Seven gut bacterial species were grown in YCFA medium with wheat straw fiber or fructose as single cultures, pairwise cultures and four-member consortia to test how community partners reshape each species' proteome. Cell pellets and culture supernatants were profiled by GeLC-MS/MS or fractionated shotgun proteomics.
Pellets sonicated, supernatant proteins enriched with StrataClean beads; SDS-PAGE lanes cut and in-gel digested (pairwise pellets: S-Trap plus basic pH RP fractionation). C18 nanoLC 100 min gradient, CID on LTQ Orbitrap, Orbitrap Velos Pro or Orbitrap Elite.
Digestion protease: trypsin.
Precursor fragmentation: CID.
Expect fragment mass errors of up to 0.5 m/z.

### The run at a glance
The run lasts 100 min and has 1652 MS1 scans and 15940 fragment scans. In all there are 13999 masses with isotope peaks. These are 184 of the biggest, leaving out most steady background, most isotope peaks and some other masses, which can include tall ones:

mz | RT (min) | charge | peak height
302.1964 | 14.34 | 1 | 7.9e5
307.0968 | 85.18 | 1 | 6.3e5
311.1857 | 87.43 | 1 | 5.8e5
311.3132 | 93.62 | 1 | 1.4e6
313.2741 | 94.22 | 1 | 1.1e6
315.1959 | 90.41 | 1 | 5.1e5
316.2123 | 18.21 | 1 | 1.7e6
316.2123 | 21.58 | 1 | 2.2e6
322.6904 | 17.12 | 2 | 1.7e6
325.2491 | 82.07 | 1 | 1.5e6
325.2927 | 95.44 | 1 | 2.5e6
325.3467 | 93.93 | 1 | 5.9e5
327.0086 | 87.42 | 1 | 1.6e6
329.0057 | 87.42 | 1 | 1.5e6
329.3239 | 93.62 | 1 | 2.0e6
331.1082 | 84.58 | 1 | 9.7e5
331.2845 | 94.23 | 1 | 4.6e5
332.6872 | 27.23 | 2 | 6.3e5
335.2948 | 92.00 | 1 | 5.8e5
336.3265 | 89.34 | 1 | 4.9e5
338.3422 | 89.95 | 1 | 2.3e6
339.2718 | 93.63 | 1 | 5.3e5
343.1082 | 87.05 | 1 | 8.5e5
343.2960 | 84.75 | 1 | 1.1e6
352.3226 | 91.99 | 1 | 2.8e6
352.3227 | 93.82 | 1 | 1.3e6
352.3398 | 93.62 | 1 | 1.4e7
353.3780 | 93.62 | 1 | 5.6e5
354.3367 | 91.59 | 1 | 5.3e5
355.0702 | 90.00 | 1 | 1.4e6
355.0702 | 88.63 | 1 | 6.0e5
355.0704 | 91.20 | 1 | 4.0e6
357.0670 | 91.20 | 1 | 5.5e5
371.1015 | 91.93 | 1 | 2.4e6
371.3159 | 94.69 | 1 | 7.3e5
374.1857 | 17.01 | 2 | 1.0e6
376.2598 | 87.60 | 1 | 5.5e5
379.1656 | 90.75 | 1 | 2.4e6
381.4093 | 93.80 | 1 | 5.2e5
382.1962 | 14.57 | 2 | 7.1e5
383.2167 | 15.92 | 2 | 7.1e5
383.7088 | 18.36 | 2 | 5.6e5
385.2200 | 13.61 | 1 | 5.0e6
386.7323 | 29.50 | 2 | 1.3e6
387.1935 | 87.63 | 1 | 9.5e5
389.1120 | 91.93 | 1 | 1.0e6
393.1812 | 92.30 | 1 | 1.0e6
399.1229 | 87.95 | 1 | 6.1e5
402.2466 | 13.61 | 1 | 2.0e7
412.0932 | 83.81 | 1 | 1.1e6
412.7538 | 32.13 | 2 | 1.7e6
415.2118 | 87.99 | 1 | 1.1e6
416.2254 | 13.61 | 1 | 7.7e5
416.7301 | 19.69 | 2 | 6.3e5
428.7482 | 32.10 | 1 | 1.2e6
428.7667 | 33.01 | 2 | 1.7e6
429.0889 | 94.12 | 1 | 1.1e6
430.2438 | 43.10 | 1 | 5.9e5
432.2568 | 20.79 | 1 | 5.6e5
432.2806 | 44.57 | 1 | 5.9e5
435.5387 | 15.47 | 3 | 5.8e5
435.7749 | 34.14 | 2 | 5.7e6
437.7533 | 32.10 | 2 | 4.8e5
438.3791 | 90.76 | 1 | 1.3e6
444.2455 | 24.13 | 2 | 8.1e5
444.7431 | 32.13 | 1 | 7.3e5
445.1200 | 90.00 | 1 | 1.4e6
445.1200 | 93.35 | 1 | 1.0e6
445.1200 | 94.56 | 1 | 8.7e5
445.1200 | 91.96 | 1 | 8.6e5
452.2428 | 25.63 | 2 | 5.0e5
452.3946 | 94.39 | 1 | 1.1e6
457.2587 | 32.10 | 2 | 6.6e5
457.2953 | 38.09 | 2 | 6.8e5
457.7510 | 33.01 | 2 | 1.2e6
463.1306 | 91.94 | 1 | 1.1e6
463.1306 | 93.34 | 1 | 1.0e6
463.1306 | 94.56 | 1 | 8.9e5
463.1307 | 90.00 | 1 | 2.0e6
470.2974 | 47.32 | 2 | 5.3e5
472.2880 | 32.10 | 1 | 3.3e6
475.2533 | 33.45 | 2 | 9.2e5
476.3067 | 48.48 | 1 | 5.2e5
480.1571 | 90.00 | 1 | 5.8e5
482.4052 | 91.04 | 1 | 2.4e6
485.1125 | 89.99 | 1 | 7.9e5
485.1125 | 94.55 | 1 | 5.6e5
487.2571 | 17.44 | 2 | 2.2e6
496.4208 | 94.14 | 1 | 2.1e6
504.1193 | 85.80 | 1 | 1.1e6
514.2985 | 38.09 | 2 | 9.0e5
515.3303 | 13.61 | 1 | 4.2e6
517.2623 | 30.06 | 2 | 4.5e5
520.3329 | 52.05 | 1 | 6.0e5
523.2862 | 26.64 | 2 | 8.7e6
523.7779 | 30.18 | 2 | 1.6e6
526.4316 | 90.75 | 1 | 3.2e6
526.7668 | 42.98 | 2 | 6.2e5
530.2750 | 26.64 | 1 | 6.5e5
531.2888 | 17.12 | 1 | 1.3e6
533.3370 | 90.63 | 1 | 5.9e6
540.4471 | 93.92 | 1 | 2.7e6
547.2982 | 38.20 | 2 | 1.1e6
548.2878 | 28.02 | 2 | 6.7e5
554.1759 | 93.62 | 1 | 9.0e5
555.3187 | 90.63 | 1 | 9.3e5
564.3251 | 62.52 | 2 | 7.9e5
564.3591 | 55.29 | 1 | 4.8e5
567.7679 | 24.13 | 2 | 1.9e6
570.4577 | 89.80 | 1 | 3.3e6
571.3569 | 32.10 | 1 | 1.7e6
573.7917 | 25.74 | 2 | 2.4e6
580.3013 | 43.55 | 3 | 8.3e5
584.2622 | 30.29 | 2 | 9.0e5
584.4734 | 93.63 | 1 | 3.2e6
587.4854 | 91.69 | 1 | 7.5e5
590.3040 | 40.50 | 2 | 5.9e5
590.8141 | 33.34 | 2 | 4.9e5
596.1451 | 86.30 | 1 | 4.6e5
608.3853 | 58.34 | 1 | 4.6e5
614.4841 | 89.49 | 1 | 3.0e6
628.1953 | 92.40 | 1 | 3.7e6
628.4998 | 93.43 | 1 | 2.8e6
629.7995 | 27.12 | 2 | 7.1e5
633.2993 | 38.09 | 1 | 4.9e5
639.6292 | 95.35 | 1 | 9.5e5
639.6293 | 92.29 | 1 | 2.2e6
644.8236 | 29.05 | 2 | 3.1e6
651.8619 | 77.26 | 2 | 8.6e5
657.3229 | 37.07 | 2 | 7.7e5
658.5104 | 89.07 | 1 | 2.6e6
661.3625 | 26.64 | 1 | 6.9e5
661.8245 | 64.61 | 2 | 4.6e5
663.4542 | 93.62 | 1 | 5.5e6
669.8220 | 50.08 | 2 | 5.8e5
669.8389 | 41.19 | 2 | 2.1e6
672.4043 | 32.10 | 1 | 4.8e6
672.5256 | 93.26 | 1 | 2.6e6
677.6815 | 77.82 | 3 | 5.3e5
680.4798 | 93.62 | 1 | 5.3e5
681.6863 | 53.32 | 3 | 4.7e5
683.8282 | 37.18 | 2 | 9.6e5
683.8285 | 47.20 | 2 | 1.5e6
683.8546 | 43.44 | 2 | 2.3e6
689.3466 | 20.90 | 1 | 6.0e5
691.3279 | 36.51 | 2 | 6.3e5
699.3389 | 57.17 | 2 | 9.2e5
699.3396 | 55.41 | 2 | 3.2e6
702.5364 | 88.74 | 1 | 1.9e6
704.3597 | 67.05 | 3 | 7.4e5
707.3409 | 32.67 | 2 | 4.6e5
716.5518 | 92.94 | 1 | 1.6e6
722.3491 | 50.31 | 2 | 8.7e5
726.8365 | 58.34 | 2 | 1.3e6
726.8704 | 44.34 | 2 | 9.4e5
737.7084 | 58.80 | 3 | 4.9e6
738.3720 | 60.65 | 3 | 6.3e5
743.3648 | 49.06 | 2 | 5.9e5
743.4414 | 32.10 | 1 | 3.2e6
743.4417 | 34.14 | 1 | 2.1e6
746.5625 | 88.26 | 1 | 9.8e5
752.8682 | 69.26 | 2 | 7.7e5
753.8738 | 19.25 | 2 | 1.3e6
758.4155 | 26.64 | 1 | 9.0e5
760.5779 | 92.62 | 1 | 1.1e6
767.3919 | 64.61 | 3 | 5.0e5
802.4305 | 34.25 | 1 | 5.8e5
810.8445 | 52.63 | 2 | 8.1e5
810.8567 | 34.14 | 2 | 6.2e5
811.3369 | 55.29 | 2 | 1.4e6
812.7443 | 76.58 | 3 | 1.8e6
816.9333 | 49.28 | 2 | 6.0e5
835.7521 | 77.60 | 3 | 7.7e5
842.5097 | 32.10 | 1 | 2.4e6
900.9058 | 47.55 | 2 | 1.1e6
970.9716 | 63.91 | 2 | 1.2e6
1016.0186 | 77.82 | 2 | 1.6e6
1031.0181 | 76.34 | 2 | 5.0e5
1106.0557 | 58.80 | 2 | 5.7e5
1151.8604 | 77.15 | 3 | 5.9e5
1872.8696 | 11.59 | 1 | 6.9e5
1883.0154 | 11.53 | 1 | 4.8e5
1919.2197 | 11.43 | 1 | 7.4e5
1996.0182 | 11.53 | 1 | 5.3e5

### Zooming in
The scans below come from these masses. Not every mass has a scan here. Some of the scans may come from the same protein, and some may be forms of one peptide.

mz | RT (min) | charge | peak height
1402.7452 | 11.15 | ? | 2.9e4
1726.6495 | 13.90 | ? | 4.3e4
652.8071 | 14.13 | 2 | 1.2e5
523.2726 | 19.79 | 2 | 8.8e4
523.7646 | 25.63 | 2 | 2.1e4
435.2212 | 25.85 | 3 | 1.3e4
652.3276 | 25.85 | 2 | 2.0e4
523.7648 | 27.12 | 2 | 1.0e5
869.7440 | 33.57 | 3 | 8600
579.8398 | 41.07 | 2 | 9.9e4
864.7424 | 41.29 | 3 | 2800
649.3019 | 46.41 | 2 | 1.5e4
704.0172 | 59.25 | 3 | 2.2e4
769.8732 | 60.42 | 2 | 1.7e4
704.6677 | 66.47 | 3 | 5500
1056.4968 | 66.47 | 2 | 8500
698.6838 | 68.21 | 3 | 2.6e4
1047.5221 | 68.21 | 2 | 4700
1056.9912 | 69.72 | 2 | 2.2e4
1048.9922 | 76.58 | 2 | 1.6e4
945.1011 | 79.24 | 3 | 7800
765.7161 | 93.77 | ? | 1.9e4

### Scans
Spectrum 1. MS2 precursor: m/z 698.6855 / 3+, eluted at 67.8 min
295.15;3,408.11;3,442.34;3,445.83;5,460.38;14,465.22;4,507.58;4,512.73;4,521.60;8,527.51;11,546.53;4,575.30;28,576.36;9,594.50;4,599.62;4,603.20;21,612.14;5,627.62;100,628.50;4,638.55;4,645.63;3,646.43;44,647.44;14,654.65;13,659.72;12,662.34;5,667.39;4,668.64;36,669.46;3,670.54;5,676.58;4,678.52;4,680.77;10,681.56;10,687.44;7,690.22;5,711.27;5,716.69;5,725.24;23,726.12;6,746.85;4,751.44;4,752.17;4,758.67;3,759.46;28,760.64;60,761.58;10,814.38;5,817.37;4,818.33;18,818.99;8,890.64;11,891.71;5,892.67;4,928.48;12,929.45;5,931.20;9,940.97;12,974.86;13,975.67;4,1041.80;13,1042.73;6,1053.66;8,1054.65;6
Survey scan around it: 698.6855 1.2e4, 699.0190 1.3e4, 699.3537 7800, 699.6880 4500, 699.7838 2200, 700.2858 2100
Matched peaks: b14++ (760.64) | y6 (646.43) | b12++ (668.64) | y7 (759.46) | y5 (575.30) | b13++ (725.24) | b11++ (603.20) | b15++ (818.33) | y4 (460.38) | y6 isotope (647.44) | b18++ (974.86) | b10 (1041.80) | b12-H2O++ (659.72) | b9 (928.48) | y9++ (527.51) | y8 (890.64) | b17++ (931.20) | y5 isotope (576.36) | b10++ (521.60) | y9 (1053.66) | b7 (687.44) | b10 isotope (1042.73) | y9 isotope (1054.65) | y8 isotope (891.71) | b9 isotope (929.45) | y4-H2O (442.34)
Candidate sequences:
#1 GIDGTKDQLIYMIADPESK, probability 0.99
Protein: Putative cell wall binding repeat-containing protein (SAMN02745229_04032, A0A1M6G673, Butyrivibrio fibrisolvens)

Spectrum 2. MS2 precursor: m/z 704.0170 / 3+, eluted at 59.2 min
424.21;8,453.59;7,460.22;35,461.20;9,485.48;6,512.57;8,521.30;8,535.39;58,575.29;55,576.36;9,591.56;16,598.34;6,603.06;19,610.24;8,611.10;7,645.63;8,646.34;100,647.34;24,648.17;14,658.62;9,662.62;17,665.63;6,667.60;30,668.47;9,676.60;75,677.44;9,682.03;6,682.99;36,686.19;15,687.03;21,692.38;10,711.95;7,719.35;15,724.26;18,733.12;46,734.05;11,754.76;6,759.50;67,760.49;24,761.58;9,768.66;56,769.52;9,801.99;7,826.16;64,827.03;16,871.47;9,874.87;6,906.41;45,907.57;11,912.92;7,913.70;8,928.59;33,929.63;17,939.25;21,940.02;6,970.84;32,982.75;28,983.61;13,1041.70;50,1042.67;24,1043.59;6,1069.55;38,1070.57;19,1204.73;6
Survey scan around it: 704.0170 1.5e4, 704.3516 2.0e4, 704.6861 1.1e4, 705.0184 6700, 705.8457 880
Compared with scan 1, this peptide measures about 15.99 Da heavier. Shared peaks include that scan's b9, b10, b10++, b11++, y4, y5, y6 and y7. Moved by the same mass, divided by the ion's charge: scan 1's b12++ to 676.60, b13++ to 733.12, b14++ to 768.66, b15++ to 826.16, b17++ to 939.25.
Matched peaks: y6 (646.34) | b12++ (676.60) | y7 (759.50) | b15++ (826.16) | y9++ (535.39) | b14++ (768.66) | y5 (575.29) | b10 (1041.70) | b13++ (733.12) | y8 (906.41) | y9 (1069.55) | y4 (460.22) | b9 (928.59) | y17++ (970.84) | b12-H2O++ (667.60) | b18++ (982.75) | y6 isotope (647.34) | b10 isotope (1042.67) | y7 isotope (760.49) | b17++ (939.25) | b11++ (603.06) | y9 isotope (1070.57) | b9 isotope (929.63) | y8 isotope (907.57) | y5 isotope (576.36) | y4 isotope (461.20) | b10++ (521.30) | y16++ (912.92) | b11 (1204.73)
Candidate sequences:
#1 GIDGTKDQLIYM[Oxidation]IADPESK, probability 0.99
Protein: Putative cell wall binding repeat-containing protein (SAMN02745229_04032, A0A1M6G673, Butyrivibrio fibrisolvens)

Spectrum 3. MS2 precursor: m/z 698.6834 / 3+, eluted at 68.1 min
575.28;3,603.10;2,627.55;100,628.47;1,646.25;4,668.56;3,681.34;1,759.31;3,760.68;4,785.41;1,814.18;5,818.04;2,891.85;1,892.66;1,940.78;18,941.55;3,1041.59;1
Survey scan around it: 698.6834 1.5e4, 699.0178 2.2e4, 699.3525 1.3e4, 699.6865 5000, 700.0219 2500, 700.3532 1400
Same precursor as scan 1 and at about the same time. Shared peaks include that scan's b10, b12++, b14++, y5, y6 and y7.
Matched peaks: y6 (646.25) | b14++ (760.68) | y7 (759.31) | y5 (575.28) | b12++ (668.56) | b10 (1041.59)
Candidate sequences:
#1 GIDGTKDQLIYMIADPESK, probability 0.90
Protein: Putative cell wall binding repeat-containing protein (SAMN02745229_04032, A0A1M6G673, Butyrivibrio fibrisolvens)

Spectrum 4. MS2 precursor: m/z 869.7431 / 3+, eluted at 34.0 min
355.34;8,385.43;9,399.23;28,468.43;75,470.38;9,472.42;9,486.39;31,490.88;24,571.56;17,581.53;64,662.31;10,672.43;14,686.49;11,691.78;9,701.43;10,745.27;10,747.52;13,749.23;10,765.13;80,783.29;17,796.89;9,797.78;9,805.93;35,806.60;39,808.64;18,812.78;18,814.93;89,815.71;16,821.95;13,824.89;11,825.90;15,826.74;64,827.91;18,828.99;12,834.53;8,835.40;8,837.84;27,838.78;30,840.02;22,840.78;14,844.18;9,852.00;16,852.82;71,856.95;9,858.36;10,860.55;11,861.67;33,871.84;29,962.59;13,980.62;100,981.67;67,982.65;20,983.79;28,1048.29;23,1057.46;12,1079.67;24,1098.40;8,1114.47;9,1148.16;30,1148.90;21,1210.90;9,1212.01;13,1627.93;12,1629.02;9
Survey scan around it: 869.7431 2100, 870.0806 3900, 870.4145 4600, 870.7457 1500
Matched peaks: y9 (980.62) | b15++ (765.13) | y9 isotope (981.67) | y10 (1079.67) | y9++ (490.88) | y23++ (1212.01) | b16 (1627.93) | b21++ (1057.46) | b16 isotope (1629.02) | b22++ (1114.47)
Candidate sequences:
#1 NAGATVEGQNSEKIEVPTSEANM[Oxidation]SK, probability 0.90
Protein: Putative cell wall binding repeat-containing protein (SAMN02745229_04032, A0A1M6G673, Butyrivibrio fibrisolvens)

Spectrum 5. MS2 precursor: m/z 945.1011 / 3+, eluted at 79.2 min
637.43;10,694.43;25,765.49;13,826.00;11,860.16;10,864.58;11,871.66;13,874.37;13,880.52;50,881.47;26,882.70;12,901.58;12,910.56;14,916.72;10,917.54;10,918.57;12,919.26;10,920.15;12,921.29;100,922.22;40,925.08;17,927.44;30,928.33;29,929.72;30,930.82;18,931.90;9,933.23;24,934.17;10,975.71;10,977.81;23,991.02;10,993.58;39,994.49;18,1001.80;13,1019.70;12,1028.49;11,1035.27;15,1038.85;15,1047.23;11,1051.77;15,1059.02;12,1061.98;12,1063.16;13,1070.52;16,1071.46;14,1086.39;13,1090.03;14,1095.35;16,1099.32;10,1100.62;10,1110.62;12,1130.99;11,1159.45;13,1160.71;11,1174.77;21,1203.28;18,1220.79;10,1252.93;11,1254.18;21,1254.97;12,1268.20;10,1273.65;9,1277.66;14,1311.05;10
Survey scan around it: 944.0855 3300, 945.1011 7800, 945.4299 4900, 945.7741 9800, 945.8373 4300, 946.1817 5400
Matched peaks: b17++ (921.29) | y9 (880.52) | y10 (993.58) | y9 isotope (881.47) | y7 (694.43) | b18++ (977.81) | y10 isotope (994.49) | b19++ (1035.27) | y13 (1277.66) | y8 (765.49) | b16++ (864.58) | y6 (637.43) | b21++ (1099.32) | y12 (1220.79) | b10 (1100.62)
Candidate sequences:
#1 NSVAFM[Oxidation]N[Deamidated]GYVLDEVGNLIDAGNGN[Deamidated]GFK, probability 0.35
#2 NSVAFM[Oxidation]N[Deamidated]GYVLDEVGNLIDAGN[Deamidated]GNGFK, probability 0.30
#3 N[Deamidated]SVAFM[Oxidation]NGYVLDEVGNLIDAGNGN[Deamidated]GFK, probability 0.10
#4 N[Deamidated]SVAFM[Oxidation]NGYVLDEVGNLIDAGN[Deamidated]GNGFK, probability 0.10
Positional isomers that this scan does not fully resolve.
Protein: Putative cell wall binding repeat-containing protein (SAMN02745229_04032, A0A1M6G673, Butyrivibrio fibrisolvens)

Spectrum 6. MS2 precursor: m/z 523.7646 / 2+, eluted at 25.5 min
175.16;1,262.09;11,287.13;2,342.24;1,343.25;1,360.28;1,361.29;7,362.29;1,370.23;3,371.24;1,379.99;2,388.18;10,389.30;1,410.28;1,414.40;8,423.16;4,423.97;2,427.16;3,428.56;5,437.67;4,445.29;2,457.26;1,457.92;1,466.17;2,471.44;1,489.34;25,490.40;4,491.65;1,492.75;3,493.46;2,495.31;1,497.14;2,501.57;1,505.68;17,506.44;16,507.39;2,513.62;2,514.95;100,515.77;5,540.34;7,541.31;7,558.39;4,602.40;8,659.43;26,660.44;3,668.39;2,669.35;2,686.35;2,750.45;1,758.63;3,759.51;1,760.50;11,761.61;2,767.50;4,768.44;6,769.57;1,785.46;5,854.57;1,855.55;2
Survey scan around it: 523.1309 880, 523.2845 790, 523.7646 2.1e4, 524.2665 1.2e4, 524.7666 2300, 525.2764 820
Matched peaks: precursor-H2O++ (514.95) | y6 (659.43) | y4 (489.34) | y7 (760.50) | y2 (262.09) | b4 (388.18) | y5 (602.40) | b6-H2O (540.34) | y3 (361.29) | b8-NH3 (768.44) | b8 (785.46) | b8-H2O (767.50) | y4 isotope (490.40) | b6 (558.39) | y6 isotope (660.44) | b4-H2O (370.23) | b5-H2O (427.16) | b3 (287.13) | b7 (686.35) | b7-H2O (668.39) | y7 isotope (761.61) | b4 isotope (389.30) | b8-NH3 isotope (769.57) | y3 isotope (362.29)
Candidate sequences:
#1 N[Deamidated]GNTGIQVSR, probability 0.98
Protein: Putative cell wall binding repeat-containing protein (SAMN02745229_04032, A0A1M6G673, Butyrivibrio fibrisolvens)

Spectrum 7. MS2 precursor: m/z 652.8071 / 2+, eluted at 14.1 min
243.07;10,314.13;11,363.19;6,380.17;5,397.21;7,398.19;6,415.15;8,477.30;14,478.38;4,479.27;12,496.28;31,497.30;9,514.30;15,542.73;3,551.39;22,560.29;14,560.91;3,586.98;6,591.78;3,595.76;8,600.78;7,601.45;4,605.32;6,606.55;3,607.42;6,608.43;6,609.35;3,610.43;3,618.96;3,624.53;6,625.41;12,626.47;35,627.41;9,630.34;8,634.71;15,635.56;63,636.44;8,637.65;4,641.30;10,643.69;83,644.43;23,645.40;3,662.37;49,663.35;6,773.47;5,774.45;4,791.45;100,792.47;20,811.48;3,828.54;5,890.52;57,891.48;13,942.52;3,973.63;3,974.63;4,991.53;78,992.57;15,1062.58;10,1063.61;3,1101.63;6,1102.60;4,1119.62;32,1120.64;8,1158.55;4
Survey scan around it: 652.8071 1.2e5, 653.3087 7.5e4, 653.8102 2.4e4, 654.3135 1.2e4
Matched peaks: y7 (791.45) | precursor-H2O++ (643.69) | y9 (991.53) | y8 (890.52) | y6 (662.37) | y11 (1119.62) | y9++ or b6-H2O (496.28) | y11-H2O++ (551.39) | y7 isotope (792.47) | y9 isotope (992.57) | b6 (514.30) | y11++ (560.29) | y4 (477.30) | y8 isotope (891.48) | b7-H2O (625.41) | b4 (314.13) | b3 (243.07) | y10 (1062.58) | y12++ (595.76) | b5 (415.15) | y11 isotope (1120.64) | b5-H2O (397.21) | y6 isotope (663.35) | y11-H2O (1101.63) | y3 (363.19) | y5 (605.32) | b9 (828.54) | y7-H2O (773.47) | y4 isotope (478.38) | b12 (1158.55) | b10 (942.52) | y10 isotope (1063.61) | b9-NH3 (811.48)
Candidate sequences:
#1 NAGATVEGQNSEK, probability 0.99
Protein: Putative cell wall binding repeat-containing protein (SAMN02745229_04032, A0A1M6G673, Butyrivibrio fibrisolvens)

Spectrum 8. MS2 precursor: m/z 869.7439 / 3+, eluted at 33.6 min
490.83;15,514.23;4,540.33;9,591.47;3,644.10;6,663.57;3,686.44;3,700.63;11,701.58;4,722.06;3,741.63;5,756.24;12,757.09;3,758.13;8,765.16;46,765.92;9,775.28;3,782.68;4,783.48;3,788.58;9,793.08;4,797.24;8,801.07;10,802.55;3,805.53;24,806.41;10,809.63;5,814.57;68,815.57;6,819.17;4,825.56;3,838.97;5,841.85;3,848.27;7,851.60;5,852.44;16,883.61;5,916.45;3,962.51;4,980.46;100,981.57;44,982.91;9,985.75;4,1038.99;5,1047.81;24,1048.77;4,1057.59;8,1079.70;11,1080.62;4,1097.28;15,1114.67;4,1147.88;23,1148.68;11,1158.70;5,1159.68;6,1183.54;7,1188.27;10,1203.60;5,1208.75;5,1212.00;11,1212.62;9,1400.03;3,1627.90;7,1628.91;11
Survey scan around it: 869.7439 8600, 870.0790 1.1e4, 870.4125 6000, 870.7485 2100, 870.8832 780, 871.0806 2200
Same precursor as scan 4 and at about the same time. Recurring here: scan 4's b15++, b16, y9, y9++, y10 and y23++.
Matched peaks: y9 (980.46) | b16++ (814.57) | b15++ (765.16) | y9 isotope (981.57) | y19++ (1047.81) | b16-H2O++ (805.53) | y21++ (1147.88) | y20++ (1097.28) | y9++ (490.83) | b15-H2O++ (756.24) | y23++ (1212.00) | b14++ or b8 (700.63) | y10 (1079.70) | y18++ (982.91) | y10++ (540.33) | b16 (1627.90) | y22++ (1183.54) | b13++ (644.10) | y8 (883.61) | y11 (1208.75) | b12 (1158.70) | b6 (514.23) | y9-H2O (962.51) | y7 (782.68) | y10 isotope (1080.62)
Candidate sequences:
#1 NAGATVEGQNSEKIEVPTSEANM[Oxidation]SK, probability 0.99
Protein: Putative cell wall binding repeat-containing protein (SAMN02745229_04032, A0A1M6G673, Butyrivibrio fibrisolvens)

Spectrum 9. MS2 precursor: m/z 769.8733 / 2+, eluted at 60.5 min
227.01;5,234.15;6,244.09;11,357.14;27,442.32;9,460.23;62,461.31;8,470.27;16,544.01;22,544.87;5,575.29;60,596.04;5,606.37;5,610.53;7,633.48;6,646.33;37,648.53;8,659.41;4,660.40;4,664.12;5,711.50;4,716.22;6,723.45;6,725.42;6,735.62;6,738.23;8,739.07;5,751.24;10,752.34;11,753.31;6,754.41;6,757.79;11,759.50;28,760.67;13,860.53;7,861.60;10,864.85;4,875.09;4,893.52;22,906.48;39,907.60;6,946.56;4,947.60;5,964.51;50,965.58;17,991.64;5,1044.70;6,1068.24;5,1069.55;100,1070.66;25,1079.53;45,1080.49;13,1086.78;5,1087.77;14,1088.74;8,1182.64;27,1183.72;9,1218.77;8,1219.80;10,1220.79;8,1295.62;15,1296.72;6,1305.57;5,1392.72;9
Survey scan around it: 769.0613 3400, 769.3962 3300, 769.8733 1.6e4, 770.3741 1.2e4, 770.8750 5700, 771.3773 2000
Relative to scan 2, the neutral mass is about 571.30 Da lighter. The peaks in common include that scan's y4, y5, y6, y7, y8 and y9. Shifted by that mass: that scan's b9 to 357.14 (b3 here), b10 to 470.27 (b4 here), b11 to 633.48 (b5 here).
Matched peaks: y9 (1069.55) | y4 (460.23) | y5 (575.29) | b8 (964.51) | b9 (1079.53) | y8 (906.48) | y6 (646.33) | y7 (759.50) | y10 (1182.64) | b3 (357.14) | y9 isotope (1070.66) | b7 (893.52) | b8 isotope (965.58) | b4 (470.27) | y11 (1295.62) | b9 isotope (1080.49) | y7 isotope (760.67) | b2 (244.09) | b12 (1392.72) | y10 isotope (1183.72) | a4 (442.32) | y11++ (648.53) | y4 isotope (461.31) | y2 (234.15) | b5 (633.48) | y11 isotope (1296.72) | y8 isotope (907.60) | b11 (1305.57) | b8-NH3 (947.60) | b2-NH3 (227.01) | b8-H2O (946.56)
Candidate sequences:
#1 DQLIYM[Oxidation]IADPESK, probability 0.99
Protein: Putative cell wall binding repeat-containing protein (SAMN02745229_04032, A0A1M6G673, Butyrivibrio fibrisolvens)

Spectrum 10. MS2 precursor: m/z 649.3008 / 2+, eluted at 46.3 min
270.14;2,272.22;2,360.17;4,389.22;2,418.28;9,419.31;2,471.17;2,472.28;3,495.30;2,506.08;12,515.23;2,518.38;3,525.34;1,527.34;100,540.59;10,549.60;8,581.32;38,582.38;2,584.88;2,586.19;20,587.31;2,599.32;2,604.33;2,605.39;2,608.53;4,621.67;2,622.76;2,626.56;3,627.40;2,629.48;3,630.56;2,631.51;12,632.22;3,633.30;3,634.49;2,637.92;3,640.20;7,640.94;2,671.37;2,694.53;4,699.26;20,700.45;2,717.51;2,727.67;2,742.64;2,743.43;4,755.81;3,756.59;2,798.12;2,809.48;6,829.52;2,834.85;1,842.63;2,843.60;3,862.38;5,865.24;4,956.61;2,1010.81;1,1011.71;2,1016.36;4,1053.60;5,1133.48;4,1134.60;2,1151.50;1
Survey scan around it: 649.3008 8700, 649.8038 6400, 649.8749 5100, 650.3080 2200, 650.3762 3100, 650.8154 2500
Matched peaks: y9++ (527.34) | y5 (581.32) | b5-H2O (586.19) | b6-H2O (699.26) | y4 (418.28) | y7 (809.48) | y9 (1053.60) | b7-H2O (862.38) | y6 (694.53) | b10-H2O (1133.48) | y5 isotope (582.38) | y8 (956.61) | b5-H2O isotope (587.31) | b6-H2O isotope (700.45) | b10-H2O isotope (1134.60) | y4 isotope (419.31)
Candidate sequences:
#1 EDPM[Oxidation]DIYTAVK, probability 0.99
Protein: Putative cell wall binding repeat-containing protein (SAMN02745229_04032, A0A1M6G673, Butyrivibrio fibrisolvens)

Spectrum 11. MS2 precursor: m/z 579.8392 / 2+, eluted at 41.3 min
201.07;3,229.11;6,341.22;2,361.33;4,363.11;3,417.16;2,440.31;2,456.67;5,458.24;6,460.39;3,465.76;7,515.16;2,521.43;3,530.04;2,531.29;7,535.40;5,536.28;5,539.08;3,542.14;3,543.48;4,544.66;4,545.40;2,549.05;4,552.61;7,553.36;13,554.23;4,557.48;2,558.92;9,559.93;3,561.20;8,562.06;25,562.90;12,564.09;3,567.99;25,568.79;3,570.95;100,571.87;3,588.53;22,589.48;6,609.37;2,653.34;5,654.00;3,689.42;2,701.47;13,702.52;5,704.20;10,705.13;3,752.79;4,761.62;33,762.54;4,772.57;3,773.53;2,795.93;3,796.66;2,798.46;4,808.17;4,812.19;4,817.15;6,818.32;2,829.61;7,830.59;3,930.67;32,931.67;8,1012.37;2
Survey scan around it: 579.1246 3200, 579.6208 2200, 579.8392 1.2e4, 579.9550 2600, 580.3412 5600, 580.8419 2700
Matched peaks: precursor-H2O++ (570.95) | y10 (930.67) | y6 (588.53) | y7 (701.47) | b6-H2O (553.36) | y10 isotope (931.67) | y5 (531.29) | y9 (829.61) | y6 isotope (589.48) | b2 (229.11) | b5 (458.24) | y7 isotope (702.52) | b6-H2O isotope (554.23) | b9 (798.46) | y3 (361.33) | y4 (460.39) | y8 (772.57) | a2 (201.07) | y9 isotope (830.59) | b5-H2O (440.31) | y8 isotope (773.53)
Candidate sequences:
#1 VETGAIGAVTIK, probability 0.99
Protein: Putative cell wall binding repeat-containing protein (SAMN02745229_04032, A0A1M6G673, Butyrivibrio fibrisolvens)

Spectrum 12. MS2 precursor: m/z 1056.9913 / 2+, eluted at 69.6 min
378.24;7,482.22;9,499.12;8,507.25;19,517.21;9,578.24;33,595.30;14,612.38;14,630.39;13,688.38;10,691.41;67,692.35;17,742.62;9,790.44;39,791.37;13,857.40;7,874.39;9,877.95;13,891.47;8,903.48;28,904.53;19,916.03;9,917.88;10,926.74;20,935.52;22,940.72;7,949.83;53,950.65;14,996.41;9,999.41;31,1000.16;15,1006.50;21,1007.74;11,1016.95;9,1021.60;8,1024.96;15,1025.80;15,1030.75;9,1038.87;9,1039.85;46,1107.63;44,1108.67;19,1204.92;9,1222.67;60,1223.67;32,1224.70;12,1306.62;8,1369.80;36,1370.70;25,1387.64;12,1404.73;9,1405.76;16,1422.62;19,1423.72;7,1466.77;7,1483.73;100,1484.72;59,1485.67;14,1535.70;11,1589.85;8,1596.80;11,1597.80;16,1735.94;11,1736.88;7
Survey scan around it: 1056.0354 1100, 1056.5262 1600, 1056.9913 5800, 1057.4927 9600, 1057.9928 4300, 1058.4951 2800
Matched peaks: y14 (1483.73) | y7 (691.41) | y12 (1222.67) | y14 isotope (1484.72) | y11 (1107.63) | y8 (790.44) | y13 (1369.80) | y6 (578.24) | y12 isotope (1223.67) | y9 (903.48) | y13 isotope (1370.70) | y18++ (935.52) | b9 (1006.50) | y5 (507.25) | y11 isotope (1108.67) | y9 isotope (904.53) | b13 (1422.62) | y7 isotope (692.35) | y19++ (1000.16) | y8 isotope (791.37) | y17++ (877.95) | b6 (630.39) | y15 (1596.80) | b16 (1735.94) | b14 (1535.70) | b13-H2O (1404.73) | b8-NH3 (874.39) | y14++ (742.62) | b5 (517.21) | b8 (891.47) | b15-NH3 (1589.85) | b5-H2O (499.12) | b12-NH3 (1306.62) | b13 isotope (1423.72) | y14-NH3 (1466.77) | y4 (378.24)
Candidate sequences:
#1 NEDGTINM[Oxidation]N[Deamidated]GFLVLAESSGK, probability 0.98
Protein: Putative cell wall binding repeat-containing protein (SAMN02745229_04032, A0A1M6G673, Butyrivibrio fibrisolvens)

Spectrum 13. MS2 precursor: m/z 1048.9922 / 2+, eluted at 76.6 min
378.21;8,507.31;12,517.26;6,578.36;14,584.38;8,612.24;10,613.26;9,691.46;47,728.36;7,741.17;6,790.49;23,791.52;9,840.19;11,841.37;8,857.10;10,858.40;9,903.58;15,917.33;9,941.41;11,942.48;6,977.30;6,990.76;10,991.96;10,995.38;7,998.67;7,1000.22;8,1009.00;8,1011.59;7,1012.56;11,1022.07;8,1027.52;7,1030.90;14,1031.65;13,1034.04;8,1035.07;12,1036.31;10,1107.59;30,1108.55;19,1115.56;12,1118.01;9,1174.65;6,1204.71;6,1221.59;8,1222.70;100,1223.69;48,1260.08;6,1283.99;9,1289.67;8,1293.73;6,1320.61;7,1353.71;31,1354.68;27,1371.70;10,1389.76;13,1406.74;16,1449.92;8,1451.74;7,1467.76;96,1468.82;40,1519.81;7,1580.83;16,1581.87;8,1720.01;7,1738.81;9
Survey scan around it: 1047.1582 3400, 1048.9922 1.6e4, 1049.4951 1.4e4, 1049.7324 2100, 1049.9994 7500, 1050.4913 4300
Relative to scan 12, this peptide measures about 16.00 Da lighter. Shared peaks include that scan's y4, y5, y6, y7, y8, y9, y11 and y12. Shifted by that mass: scan 12's b13 to 1406.74, b14 to 1519.81, b16 to 1720.01, y13 to 1353.71, y14 to 1467.76.
Matched peaks: y12 (1222.70) | y14 (1467.76) | y12 isotope (1223.69) | y7 (691.46) | y14 isotope (1468.82) | y13 (1353.71) | y11 (1107.59) | y13 isotope (1354.68) | y8 (790.49) | y11 isotope (1108.55) | b13 (1406.74) | y15 (1580.83) | y9 (903.58) | y6 (578.36) | b13-NH3 (1389.76) | y5 (507.31) | y19++ (991.96) | b6-H2O (612.24) | y8 isotope (791.52) | y17 (1738.81) | b8-NH3 (858.40) | b12-H2O (1289.67) | y15 isotope (1581.87) | y4 (378.21) | b16 (1720.01) | b14 (1519.81) | y12-H2O (1204.71) | b5 (517.26)
Candidate sequences:
#1 NEDGTINMN[Deamidated]GFLVLAESSGK, probability 0.95
Protein: Putative cell wall binding repeat-containing protein (SAMN02745229_04032, A0A1M6G673, Butyrivibrio fibrisolvens)

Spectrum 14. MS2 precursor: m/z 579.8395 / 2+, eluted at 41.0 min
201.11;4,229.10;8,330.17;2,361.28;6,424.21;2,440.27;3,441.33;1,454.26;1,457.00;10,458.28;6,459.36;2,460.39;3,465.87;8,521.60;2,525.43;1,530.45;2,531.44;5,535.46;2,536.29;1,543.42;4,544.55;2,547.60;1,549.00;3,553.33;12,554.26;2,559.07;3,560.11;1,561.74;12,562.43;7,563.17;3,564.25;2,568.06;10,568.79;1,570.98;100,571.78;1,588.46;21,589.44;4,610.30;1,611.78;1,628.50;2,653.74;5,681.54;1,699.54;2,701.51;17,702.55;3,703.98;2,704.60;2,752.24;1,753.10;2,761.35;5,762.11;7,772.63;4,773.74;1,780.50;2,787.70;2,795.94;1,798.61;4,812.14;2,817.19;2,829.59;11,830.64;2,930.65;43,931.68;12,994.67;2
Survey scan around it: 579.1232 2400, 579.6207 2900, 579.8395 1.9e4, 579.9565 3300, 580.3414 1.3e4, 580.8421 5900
The same precursor as scan 11 and at about the same time. The peaks in common include scan 11's y3, y4, y5, y6, y7, y8, y9 and y10.
Matched peaks: precursor-H2O++ (570.98) | y10 (930.65) | y6 (588.46) | y7 (701.51) | b6-H2O (553.33) | y10 isotope (931.68) | y9 (829.59) | y10-H2O++ (457.00) | y10++ (465.87) | b2 (229.10) | y3 (361.28) | b5 (458.28) | y5 (531.44) | a2 (201.11) | b9 (798.61) | a6 (543.42) | y8 (772.63) | y6 isotope (589.44) | y7 isotope (702.55) | b5-H2O (440.27) | y4 (460.39) | y9 isotope (830.64) | b3 (330.17) | b9-H2O (780.50) | b5 isotope (459.36) | b6-H2O isotope (554.26) | b5-H2O isotope (441.33) | y8 isotope (773.74)
Candidate sequences:
#1 VETGAIGAVTIK, probability 0.99
Protein: Putative cell wall binding repeat-containing protein (SAMN02745229_04032, A0A1M6G673, Butyrivibrio fibrisolvens)

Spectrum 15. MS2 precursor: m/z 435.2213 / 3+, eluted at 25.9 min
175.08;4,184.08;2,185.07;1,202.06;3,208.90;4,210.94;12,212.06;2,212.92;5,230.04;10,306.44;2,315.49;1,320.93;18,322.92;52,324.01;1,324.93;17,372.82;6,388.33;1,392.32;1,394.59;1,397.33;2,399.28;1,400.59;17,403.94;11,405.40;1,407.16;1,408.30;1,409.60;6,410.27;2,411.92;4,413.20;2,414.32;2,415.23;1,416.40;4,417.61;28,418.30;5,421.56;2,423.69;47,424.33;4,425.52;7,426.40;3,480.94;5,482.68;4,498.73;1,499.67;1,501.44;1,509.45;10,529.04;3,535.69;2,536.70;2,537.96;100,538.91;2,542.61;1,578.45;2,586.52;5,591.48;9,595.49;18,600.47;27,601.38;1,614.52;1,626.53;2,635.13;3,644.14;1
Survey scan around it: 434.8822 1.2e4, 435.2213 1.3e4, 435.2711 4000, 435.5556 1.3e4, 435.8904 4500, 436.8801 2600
Matched peaks: y10++ (537.96) | y11++ (595.49) | y8+++ (320.93) | b2 (230.04) | y9++ (509.45) | y6++ (372.82) | y8++ (480.94) | a2 (202.06)
Candidate sequences:
#1 NDGGTDDQIKLK, probability 0.99
Protein: Putative cell wall binding repeat-containing protein (SAMN02745229_04032, A0A1M6G673, Butyrivibrio fibrisolvens)

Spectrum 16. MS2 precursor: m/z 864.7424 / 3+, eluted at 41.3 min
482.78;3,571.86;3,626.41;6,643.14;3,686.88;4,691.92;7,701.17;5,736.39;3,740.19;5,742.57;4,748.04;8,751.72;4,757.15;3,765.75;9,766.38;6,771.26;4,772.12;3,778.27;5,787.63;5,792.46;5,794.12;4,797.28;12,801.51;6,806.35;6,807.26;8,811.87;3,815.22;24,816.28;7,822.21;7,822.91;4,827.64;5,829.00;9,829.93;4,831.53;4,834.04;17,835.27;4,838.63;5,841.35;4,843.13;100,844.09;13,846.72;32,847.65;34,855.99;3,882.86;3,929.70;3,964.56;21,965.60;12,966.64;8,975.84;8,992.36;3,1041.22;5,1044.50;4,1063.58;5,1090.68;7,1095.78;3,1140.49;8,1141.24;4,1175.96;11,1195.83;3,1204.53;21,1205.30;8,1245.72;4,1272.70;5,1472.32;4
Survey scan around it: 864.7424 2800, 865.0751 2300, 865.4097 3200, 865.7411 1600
Against scan 8, the neutral mass is about 15.00 Da lighter. Moved by the same mass, divided by the ion's charge: scan 8's y18++ to 975.84, y22++ to 1175.96, y23++ to 1204.53.
Matched peaks: b16++ (815.22) | y9 (964.56) | y23++ (1204.53) | y9 isotope (965.60) | y23-H2O+++ (797.28) | y22++ (1175.96) | b15++ (765.75) | y18++ (975.84) | y7 (766.38) | y10 (1063.58)
Candidate sequences:
#1 NAGATVEGQN[Deamidated]SEKIEVPTSEANMSK, probability 0.50
#2 NAGATVEGQ[Deamidated]NSEKIEVPTSEANMSK, probability 0.25
Positional isomers that this scan does not fully resolve.
Protein: Putative cell wall binding repeat-containing protein (SAMN02745229_04032, A0A1M6G673, Butyrivibrio fibrisolvens), if the peptide is right

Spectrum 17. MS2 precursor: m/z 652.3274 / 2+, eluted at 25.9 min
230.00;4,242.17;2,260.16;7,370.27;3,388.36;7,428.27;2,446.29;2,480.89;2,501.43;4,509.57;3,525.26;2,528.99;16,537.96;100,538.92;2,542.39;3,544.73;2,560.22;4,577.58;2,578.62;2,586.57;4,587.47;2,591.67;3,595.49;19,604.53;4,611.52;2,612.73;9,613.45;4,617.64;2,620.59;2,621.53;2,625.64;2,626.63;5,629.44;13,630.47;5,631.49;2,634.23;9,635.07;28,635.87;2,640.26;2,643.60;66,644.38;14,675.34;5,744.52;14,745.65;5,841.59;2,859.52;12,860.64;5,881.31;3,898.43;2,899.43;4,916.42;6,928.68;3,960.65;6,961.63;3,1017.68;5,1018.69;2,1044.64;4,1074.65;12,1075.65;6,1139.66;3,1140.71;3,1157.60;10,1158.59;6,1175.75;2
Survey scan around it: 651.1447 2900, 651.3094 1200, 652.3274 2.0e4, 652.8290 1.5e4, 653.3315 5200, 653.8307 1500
The same neutral mass as scan 15, in a different charge state and at about the same time. The peaks in common include that scan's b2, y8++, y10++ and y11++.
Matched peaks: y10++ (537.96) | precursor-H2O++ (643.60) | y11++ (595.49) | y10-H2O++ (528.99) | y6 (744.52) | y5 (629.44) | y10 (1074.65) | y7 (859.52) | b11 (1157.60) | y3 (388.36) | y2 (260.16) | b9 (916.42) | y8 (960.65) | y10 isotope (1075.65) | b11 isotope (1158.59) | y7 isotope (860.64) | y6 isotope (745.65) | y9 (1017.68) | y5 isotope (630.47) | b7 (675.34) | y4 (501.43) | b9-NH3 (899.43) | b10 (1044.64) | b2 (230.00) | b6 (560.22) | y8 isotope (961.63) | y3-H2O (370.27) | b11-H2O (1139.66) | y5-H2O (611.52) | b9-H2O (898.43) | y8++ (480.89) | y9 isotope (1018.69) | b5-NH3 (428.27)
Candidate sequences:
#1 NDGGTDDQIKLK, probability 0.99
Protein: Putative cell wall binding repeat-containing protein (SAMN02745229_04032, A0A1M6G673, Butyrivibrio fibrisolvens)

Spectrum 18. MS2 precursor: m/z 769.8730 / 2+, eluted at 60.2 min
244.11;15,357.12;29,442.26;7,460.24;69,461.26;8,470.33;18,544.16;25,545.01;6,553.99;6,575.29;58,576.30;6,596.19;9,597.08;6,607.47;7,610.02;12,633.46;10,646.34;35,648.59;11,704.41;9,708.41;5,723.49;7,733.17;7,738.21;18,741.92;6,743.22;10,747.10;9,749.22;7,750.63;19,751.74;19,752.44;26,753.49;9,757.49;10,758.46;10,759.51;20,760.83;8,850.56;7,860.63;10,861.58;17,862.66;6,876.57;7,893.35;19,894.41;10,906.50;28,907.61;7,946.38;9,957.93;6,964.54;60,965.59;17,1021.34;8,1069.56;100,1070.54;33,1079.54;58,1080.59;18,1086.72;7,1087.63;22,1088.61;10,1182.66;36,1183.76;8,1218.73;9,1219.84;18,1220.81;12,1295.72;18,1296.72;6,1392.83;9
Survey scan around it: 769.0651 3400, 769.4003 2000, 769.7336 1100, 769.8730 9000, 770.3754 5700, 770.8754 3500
Same precursor as scan 9 and at about the same time. Shared peaks include scan 9's y5, y6, y7, y8, y9, y10, y11 and y11++.
Matched peaks: y9 (1069.56) | y4 (460.24) | b8 (964.54) | b9 (1079.54) | y5 (575.29) | y10 (1182.66) | y6 (646.34) | y9 isotope (1070.54) | b3 (357.12) | y8 (906.50) | a6 (752.44) | y7 (759.51) | b7 (893.35) | b9 isotope (1080.59) | b4 (470.33) | y11 (1295.72) | b8 isotope (965.59) | b2 (244.11) | y11++ (648.59) | b5 (633.46) | b7 isotope (894.41) | b12 (1392.83) | precursor-H2O++ (760.83) | y4 isotope (461.26) | y10 isotope (1183.76) | y8 isotope (907.61) | b7-NH3 (876.57) | y11 isotope (1296.72) | y5 isotope (576.30)
Candidate sequences:
#1 DQLIYM[Oxidation]IADPESK, probability 0.99
Protein: Putative cell wall binding repeat-containing protein (SAMN02745229_04032, A0A1M6G673, Butyrivibrio fibrisolvens)

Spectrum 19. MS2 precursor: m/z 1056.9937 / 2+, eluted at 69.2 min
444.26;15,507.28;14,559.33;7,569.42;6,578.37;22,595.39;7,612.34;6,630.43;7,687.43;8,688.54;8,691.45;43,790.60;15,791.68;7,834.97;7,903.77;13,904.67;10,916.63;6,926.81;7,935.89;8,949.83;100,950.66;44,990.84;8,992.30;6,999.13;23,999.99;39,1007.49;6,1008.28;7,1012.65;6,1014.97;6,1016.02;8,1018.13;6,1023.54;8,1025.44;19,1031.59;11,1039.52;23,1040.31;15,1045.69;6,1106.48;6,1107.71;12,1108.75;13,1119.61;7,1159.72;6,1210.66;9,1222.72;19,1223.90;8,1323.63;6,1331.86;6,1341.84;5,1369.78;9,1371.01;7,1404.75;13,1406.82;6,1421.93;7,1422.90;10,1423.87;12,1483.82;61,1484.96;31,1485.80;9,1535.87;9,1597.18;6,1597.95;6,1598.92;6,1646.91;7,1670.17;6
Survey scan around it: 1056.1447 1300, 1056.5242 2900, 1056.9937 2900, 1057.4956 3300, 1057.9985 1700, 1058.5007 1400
Same precursor as scan 12 and at about the same time. Shared peaks include that scan's y7, y8, y9, y11, y12, y13, y14 and y19++.
Matched peaks: y14 (1483.82) | y7 (691.45) | y19++ (999.99) | y14 isotope (1484.96) | y6 (578.37) | y12 (1222.72) | y8 (790.60) | y5 (507.28) | y9 (903.77) | b13-H2O (1404.75) | y11 (1107.71) | b13 (1422.90) | y9 isotope (904.67) | b11 (1210.66) | y13 (1369.78) | b14 (1535.87) | y12 isotope (1223.90) | b6 (630.43) | y8 isotope (791.68) | b12 (1323.63) | b6-H2O (612.34)
Candidate sequences:
#1 NEDGTINM[Oxidation]N[Deamidated]GFLVLAESSGK, probability 0.90
Protein: Putative cell wall binding repeat-containing protein (SAMN02745229_04032, A0A1M6G673, Butyrivibrio fibrisolvens)

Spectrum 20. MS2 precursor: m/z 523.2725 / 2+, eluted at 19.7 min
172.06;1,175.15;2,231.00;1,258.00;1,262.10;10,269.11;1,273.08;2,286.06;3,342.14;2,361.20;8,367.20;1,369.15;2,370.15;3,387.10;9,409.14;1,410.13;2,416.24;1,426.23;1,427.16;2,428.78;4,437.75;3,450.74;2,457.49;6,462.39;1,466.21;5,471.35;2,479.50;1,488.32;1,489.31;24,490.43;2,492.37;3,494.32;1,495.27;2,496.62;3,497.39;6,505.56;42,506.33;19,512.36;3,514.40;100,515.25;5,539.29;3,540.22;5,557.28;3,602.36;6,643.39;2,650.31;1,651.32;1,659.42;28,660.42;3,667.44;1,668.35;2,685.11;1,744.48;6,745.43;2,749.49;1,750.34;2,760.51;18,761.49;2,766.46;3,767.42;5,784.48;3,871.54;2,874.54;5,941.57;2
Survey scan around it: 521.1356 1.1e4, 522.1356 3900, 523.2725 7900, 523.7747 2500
Against scan 6, this peptide measures about 0.98 Da lighter. Shared peaks include that scan's y2, y3, y4, y5, y6 and y7.
Matched peaks: precursor-H2O++ (514.40) | y6 (659.42) | y4 (489.31) | y7 (760.51) | y2 (262.10) | b4 (387.10) | y3 (361.20) | y5 (602.36) | y8 (874.54) | b8-NH3 (767.42) | b6-NH3 (540.22) | y8++ (437.75) | b6 (557.28) | b8 (784.48) | b6-H2O (539.29) | b4-NH3 (370.15) | b3 (286.06) | y6 isotope (660.42) | b8-H2O (766.46) | b5-NH3 (427.16) | b7-NH3 (668.35) | y7 isotope (761.49) | y4 isotope (490.43)
Candidate sequences:
#1 NGNTGIQVSR, probability 0.99
Protein: Putative cell wall binding repeat-containing protein (SAMN02745229_04032, A0A1M6G673, Butyrivibrio fibrisolvens)

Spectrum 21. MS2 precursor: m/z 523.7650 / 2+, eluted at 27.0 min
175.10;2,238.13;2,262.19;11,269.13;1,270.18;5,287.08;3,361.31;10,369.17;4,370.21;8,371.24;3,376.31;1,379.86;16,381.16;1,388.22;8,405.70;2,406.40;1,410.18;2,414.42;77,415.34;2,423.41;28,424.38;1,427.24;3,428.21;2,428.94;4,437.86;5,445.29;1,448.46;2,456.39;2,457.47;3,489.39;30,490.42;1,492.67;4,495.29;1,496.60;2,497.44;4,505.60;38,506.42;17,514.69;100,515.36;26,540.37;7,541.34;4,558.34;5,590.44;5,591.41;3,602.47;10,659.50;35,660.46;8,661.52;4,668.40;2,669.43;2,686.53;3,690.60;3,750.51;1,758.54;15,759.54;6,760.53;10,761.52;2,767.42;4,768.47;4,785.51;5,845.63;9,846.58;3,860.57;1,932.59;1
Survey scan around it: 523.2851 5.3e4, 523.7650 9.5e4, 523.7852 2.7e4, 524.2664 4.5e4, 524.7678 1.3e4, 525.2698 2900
The same precursor as scan 6. Shared peaks include scan 6's b7, b8, y2, y3, y4, y5, y6 and y7.
Matched peaks: precursor-H2O++ (514.69) | y6 (659.50) | y4 (489.39) | y2 (262.19) | y3 (361.31) | y5 (602.47) | y7 (760.53) | y6 isotope (660.46) | b4 (388.22) | b4-H2O (370.21) | b6-H2O (540.37) | b6 (558.34) | b8 (785.51) | y8++ (437.86) | b3-NH3 (270.18) | b8-NH3 (768.47) | b8-H2O (767.42) | b7 (686.53) | b5-H2O (427.24) | b3 (287.08) | y7 isotope (761.52) | y4 isotope (490.42) | b5 (445.29)
Candidate sequences:
#1 N[Deamidated]GNTGIQVSR, probability 0.80
#2 NGN[Deamidated]TGIQVSR, probability 0.15
Positional isomers that this scan does not fully resolve.
Protein: Putative cell wall binding repeat-containing protein (SAMN02745229_04032, A0A1M6G673, Butyrivibrio fibrisolvens)

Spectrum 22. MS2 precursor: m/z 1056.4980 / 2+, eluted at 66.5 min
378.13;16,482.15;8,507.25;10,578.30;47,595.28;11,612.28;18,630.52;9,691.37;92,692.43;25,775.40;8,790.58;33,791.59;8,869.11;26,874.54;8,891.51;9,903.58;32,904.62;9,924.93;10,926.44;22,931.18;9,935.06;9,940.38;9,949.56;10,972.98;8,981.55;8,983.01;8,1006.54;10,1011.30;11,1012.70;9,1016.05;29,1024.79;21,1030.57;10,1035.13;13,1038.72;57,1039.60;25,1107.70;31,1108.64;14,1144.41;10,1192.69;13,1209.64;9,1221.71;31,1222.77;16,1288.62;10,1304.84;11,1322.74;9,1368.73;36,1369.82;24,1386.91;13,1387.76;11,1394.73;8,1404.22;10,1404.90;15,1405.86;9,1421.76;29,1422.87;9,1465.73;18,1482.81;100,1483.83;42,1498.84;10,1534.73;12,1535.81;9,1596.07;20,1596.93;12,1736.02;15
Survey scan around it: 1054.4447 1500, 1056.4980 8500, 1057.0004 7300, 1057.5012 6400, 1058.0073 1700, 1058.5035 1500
Compared with scan 12, this peptide measures about 0.99 Da lighter. The peaks in common include scan 12's y4, y5, y6, y7, y8, y9, y11 and y18++.
Matched peaks: y14 (1482.81) | y7 (691.37) | y6 (578.30) | y14 isotope (1483.83) | y13 (1368.73) | y8 (790.58) | y9 (903.58) | y11 (1107.70) | y12 (1221.71) | b13 (1421.76) | y7 isotope (692.43) | y13 isotope (1369.82) | y14-NH3 (1465.73) | b6-H2O (612.28) | y12 isotope (1222.77) | y4 (378.13) | y11 isotope (1108.64) | b14 (1534.73) | y5 (507.25) | b8 (891.51) | y18++ (935.06) | y9 isotope (904.62) | b11 (1209.64) | b13 isotope (1422.87) | b14 isotope (1535.81) | b12 (1322.74) | y8 isotope (791.59)
Candidate sequences:
#1 NEDGTINM[Oxidation]NGFLVLAESSGK, probability 0.99
Protein: Putative cell wall binding repeat-containing protein (SAMN02745229_04032, A0A1M6G673, Butyrivibrio fibrisolvens)

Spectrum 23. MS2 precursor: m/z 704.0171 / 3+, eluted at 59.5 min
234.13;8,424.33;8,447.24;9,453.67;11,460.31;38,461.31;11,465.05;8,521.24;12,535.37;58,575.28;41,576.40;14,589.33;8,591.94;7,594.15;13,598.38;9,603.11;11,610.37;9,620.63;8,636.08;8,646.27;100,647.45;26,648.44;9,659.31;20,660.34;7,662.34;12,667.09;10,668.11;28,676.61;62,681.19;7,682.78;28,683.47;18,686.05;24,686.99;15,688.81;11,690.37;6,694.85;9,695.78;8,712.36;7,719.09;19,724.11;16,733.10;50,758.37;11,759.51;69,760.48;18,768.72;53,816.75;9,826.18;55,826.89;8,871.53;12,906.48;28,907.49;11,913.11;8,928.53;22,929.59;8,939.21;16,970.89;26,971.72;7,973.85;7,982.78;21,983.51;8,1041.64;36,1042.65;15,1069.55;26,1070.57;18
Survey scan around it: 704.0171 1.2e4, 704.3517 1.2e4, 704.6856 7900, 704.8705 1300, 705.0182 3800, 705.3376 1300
Same precursor as scan 2 and at about the same time. Shared peaks include scan 2's y4, y5, y6, y7, y8, y9, y9++ and y16++.
Matched peaks: y6 (646.27) | y7 (759.51) | b12++ (676.61) | y9++ (535.37) | b15++ (826.18) | b14++ (768.72) | b13++ (733.10) | y5 (575.28) | y4 (460.31) | b10 (1041.64) | y8 (906.48) | y9 (1069.55) | y6 isotope (647.45) | b9 (928.53) | b18++ (982.78) | y7 isotope (760.48) | y9 isotope (1070.57) | b17++ (939.21) | b13-H2O++ (724.11) | b10 isotope (1042.65) | y5 isotope (576.40) | b10++ (521.24) | b11++ (603.11) | y4 isotope (461.31) | y8 isotope (907.49) | y16++ (913.11) | b9++ (465.05) | y2 (234.13) | b9 isotope (929.59) | y10++ (591.94) | y12++ (712.36)
Candidate sequences:
#1 GIDGTKDQLIYM[Oxidation]IADPESK, probability 0.99
Protein: Putative cell wall binding repeat-containing protein (SAMN02745229_04032, A0A1M6G673, Butyrivibrio fibrisolvens)

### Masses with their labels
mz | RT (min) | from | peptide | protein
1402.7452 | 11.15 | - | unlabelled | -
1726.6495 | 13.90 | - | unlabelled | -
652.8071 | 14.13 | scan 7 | NAGATVEGQNSEK | Putative cell wall binding repeat-containing protein (A0A1M6G673)
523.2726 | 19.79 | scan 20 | NGNTGIQVSR | Putative cell wall binding repeat-containing protein (A0A1M6G673)
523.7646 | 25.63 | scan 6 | N[Deamidated]GNTGIQVSR | Putative cell wall binding repeat-containing protein (A0A1M6G673)
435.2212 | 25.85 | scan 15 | NDGGTDDQIKLK | Putative cell wall binding repeat-containing protein (A0A1M6G673)
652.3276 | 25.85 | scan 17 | NDGGTDDQIKLK | Putative cell wall binding repeat-containing protein (A0A1M6G673)
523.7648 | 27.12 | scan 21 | N[Deamidated]GNTGIQVSR (site uncertain) | Putative cell wall binding repeat-containing protein (A0A1M6G673)
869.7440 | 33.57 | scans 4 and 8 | NAGATVEGQNSEKIEVPTSEANM[Oxidation]SK | Putative cell wall binding repeat-containing protein (A0A1M6G673)
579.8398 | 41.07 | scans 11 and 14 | VETGAIGAVTIK | Putative cell wall binding repeat-containing protein (A0A1M6G673)
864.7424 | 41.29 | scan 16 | NAGATVEGQN[Deamidated]SEKIEVPTSEANMSK (uncertain) | Putative cell wall binding repeat-containing protein (A0A1M6G673), if the peptide is right
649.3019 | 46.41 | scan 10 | EDPM[Oxidation]DIYTAVK | Putative cell wall binding repeat-containing protein (A0A1M6G673)
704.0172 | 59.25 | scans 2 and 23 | GIDGTKDQLIYM[Oxidation]IADPESK | Putative cell wall binding repeat-containing protein (A0A1M6G673)
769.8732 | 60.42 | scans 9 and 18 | DQLIYM[Oxidation]IADPESK | Putative cell wall binding repeat-containing protein (A0A1M6G673)
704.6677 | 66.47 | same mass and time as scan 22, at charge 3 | NEDGTINM[Oxidation]NGFLVLAESSGK | Putative cell wall binding repeat-containing protein (A0A1M6G673)
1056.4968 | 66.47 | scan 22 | NEDGTINM[Oxidation]NGFLVLAESSGK | Putative cell wall binding repeat-containing protein (A0A1M6G673)
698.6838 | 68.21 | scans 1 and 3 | GIDGTKDQLIYMIADPESK | Putative cell wall binding repeat-containing protein (A0A1M6G673)
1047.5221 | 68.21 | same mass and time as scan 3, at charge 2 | GIDGTKDQLIYMIADPESK | Putative cell wall binding repeat-containing protein (A0A1M6G673)
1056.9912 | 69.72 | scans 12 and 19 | NEDGTINM[Oxidation]N[Deamidated]GFLVLAESSGK | Putative cell wall binding repeat-containing protein (A0A1M6G673)
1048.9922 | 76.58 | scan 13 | NEDGTINMN[Deamidated]GFLVLAESSGK | Putative cell wall binding repeat-containing protein (A0A1M6G673)
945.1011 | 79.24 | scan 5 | NSVAFM[Oxidation]N[Deamidated]GYVLDEVGNLIDAGNGN[Deamidated]GFK (site uncertain) | Putative cell wall binding repeat-containing protein (A0A1M6G673)
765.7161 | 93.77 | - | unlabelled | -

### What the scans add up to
- Scans 1, 2, 3, 4, 5, 6, 7, 8, 9, 10, 11, 12, 13, 14, 15, 17, 18, 19, 20, 21, 22 and 23: 10 peptides of Putative cell wall binding repeat-containing protein (SAMN02745229_04032, A0A1M6G673, Butyrivibrio fibrisolvens). These scans cover residues 1440-1450, 1476-1494, 1549-1558, 1624-1662, 1732-1743 and 1804-1848 of its 2089 residues. Scan 16 may belong here too.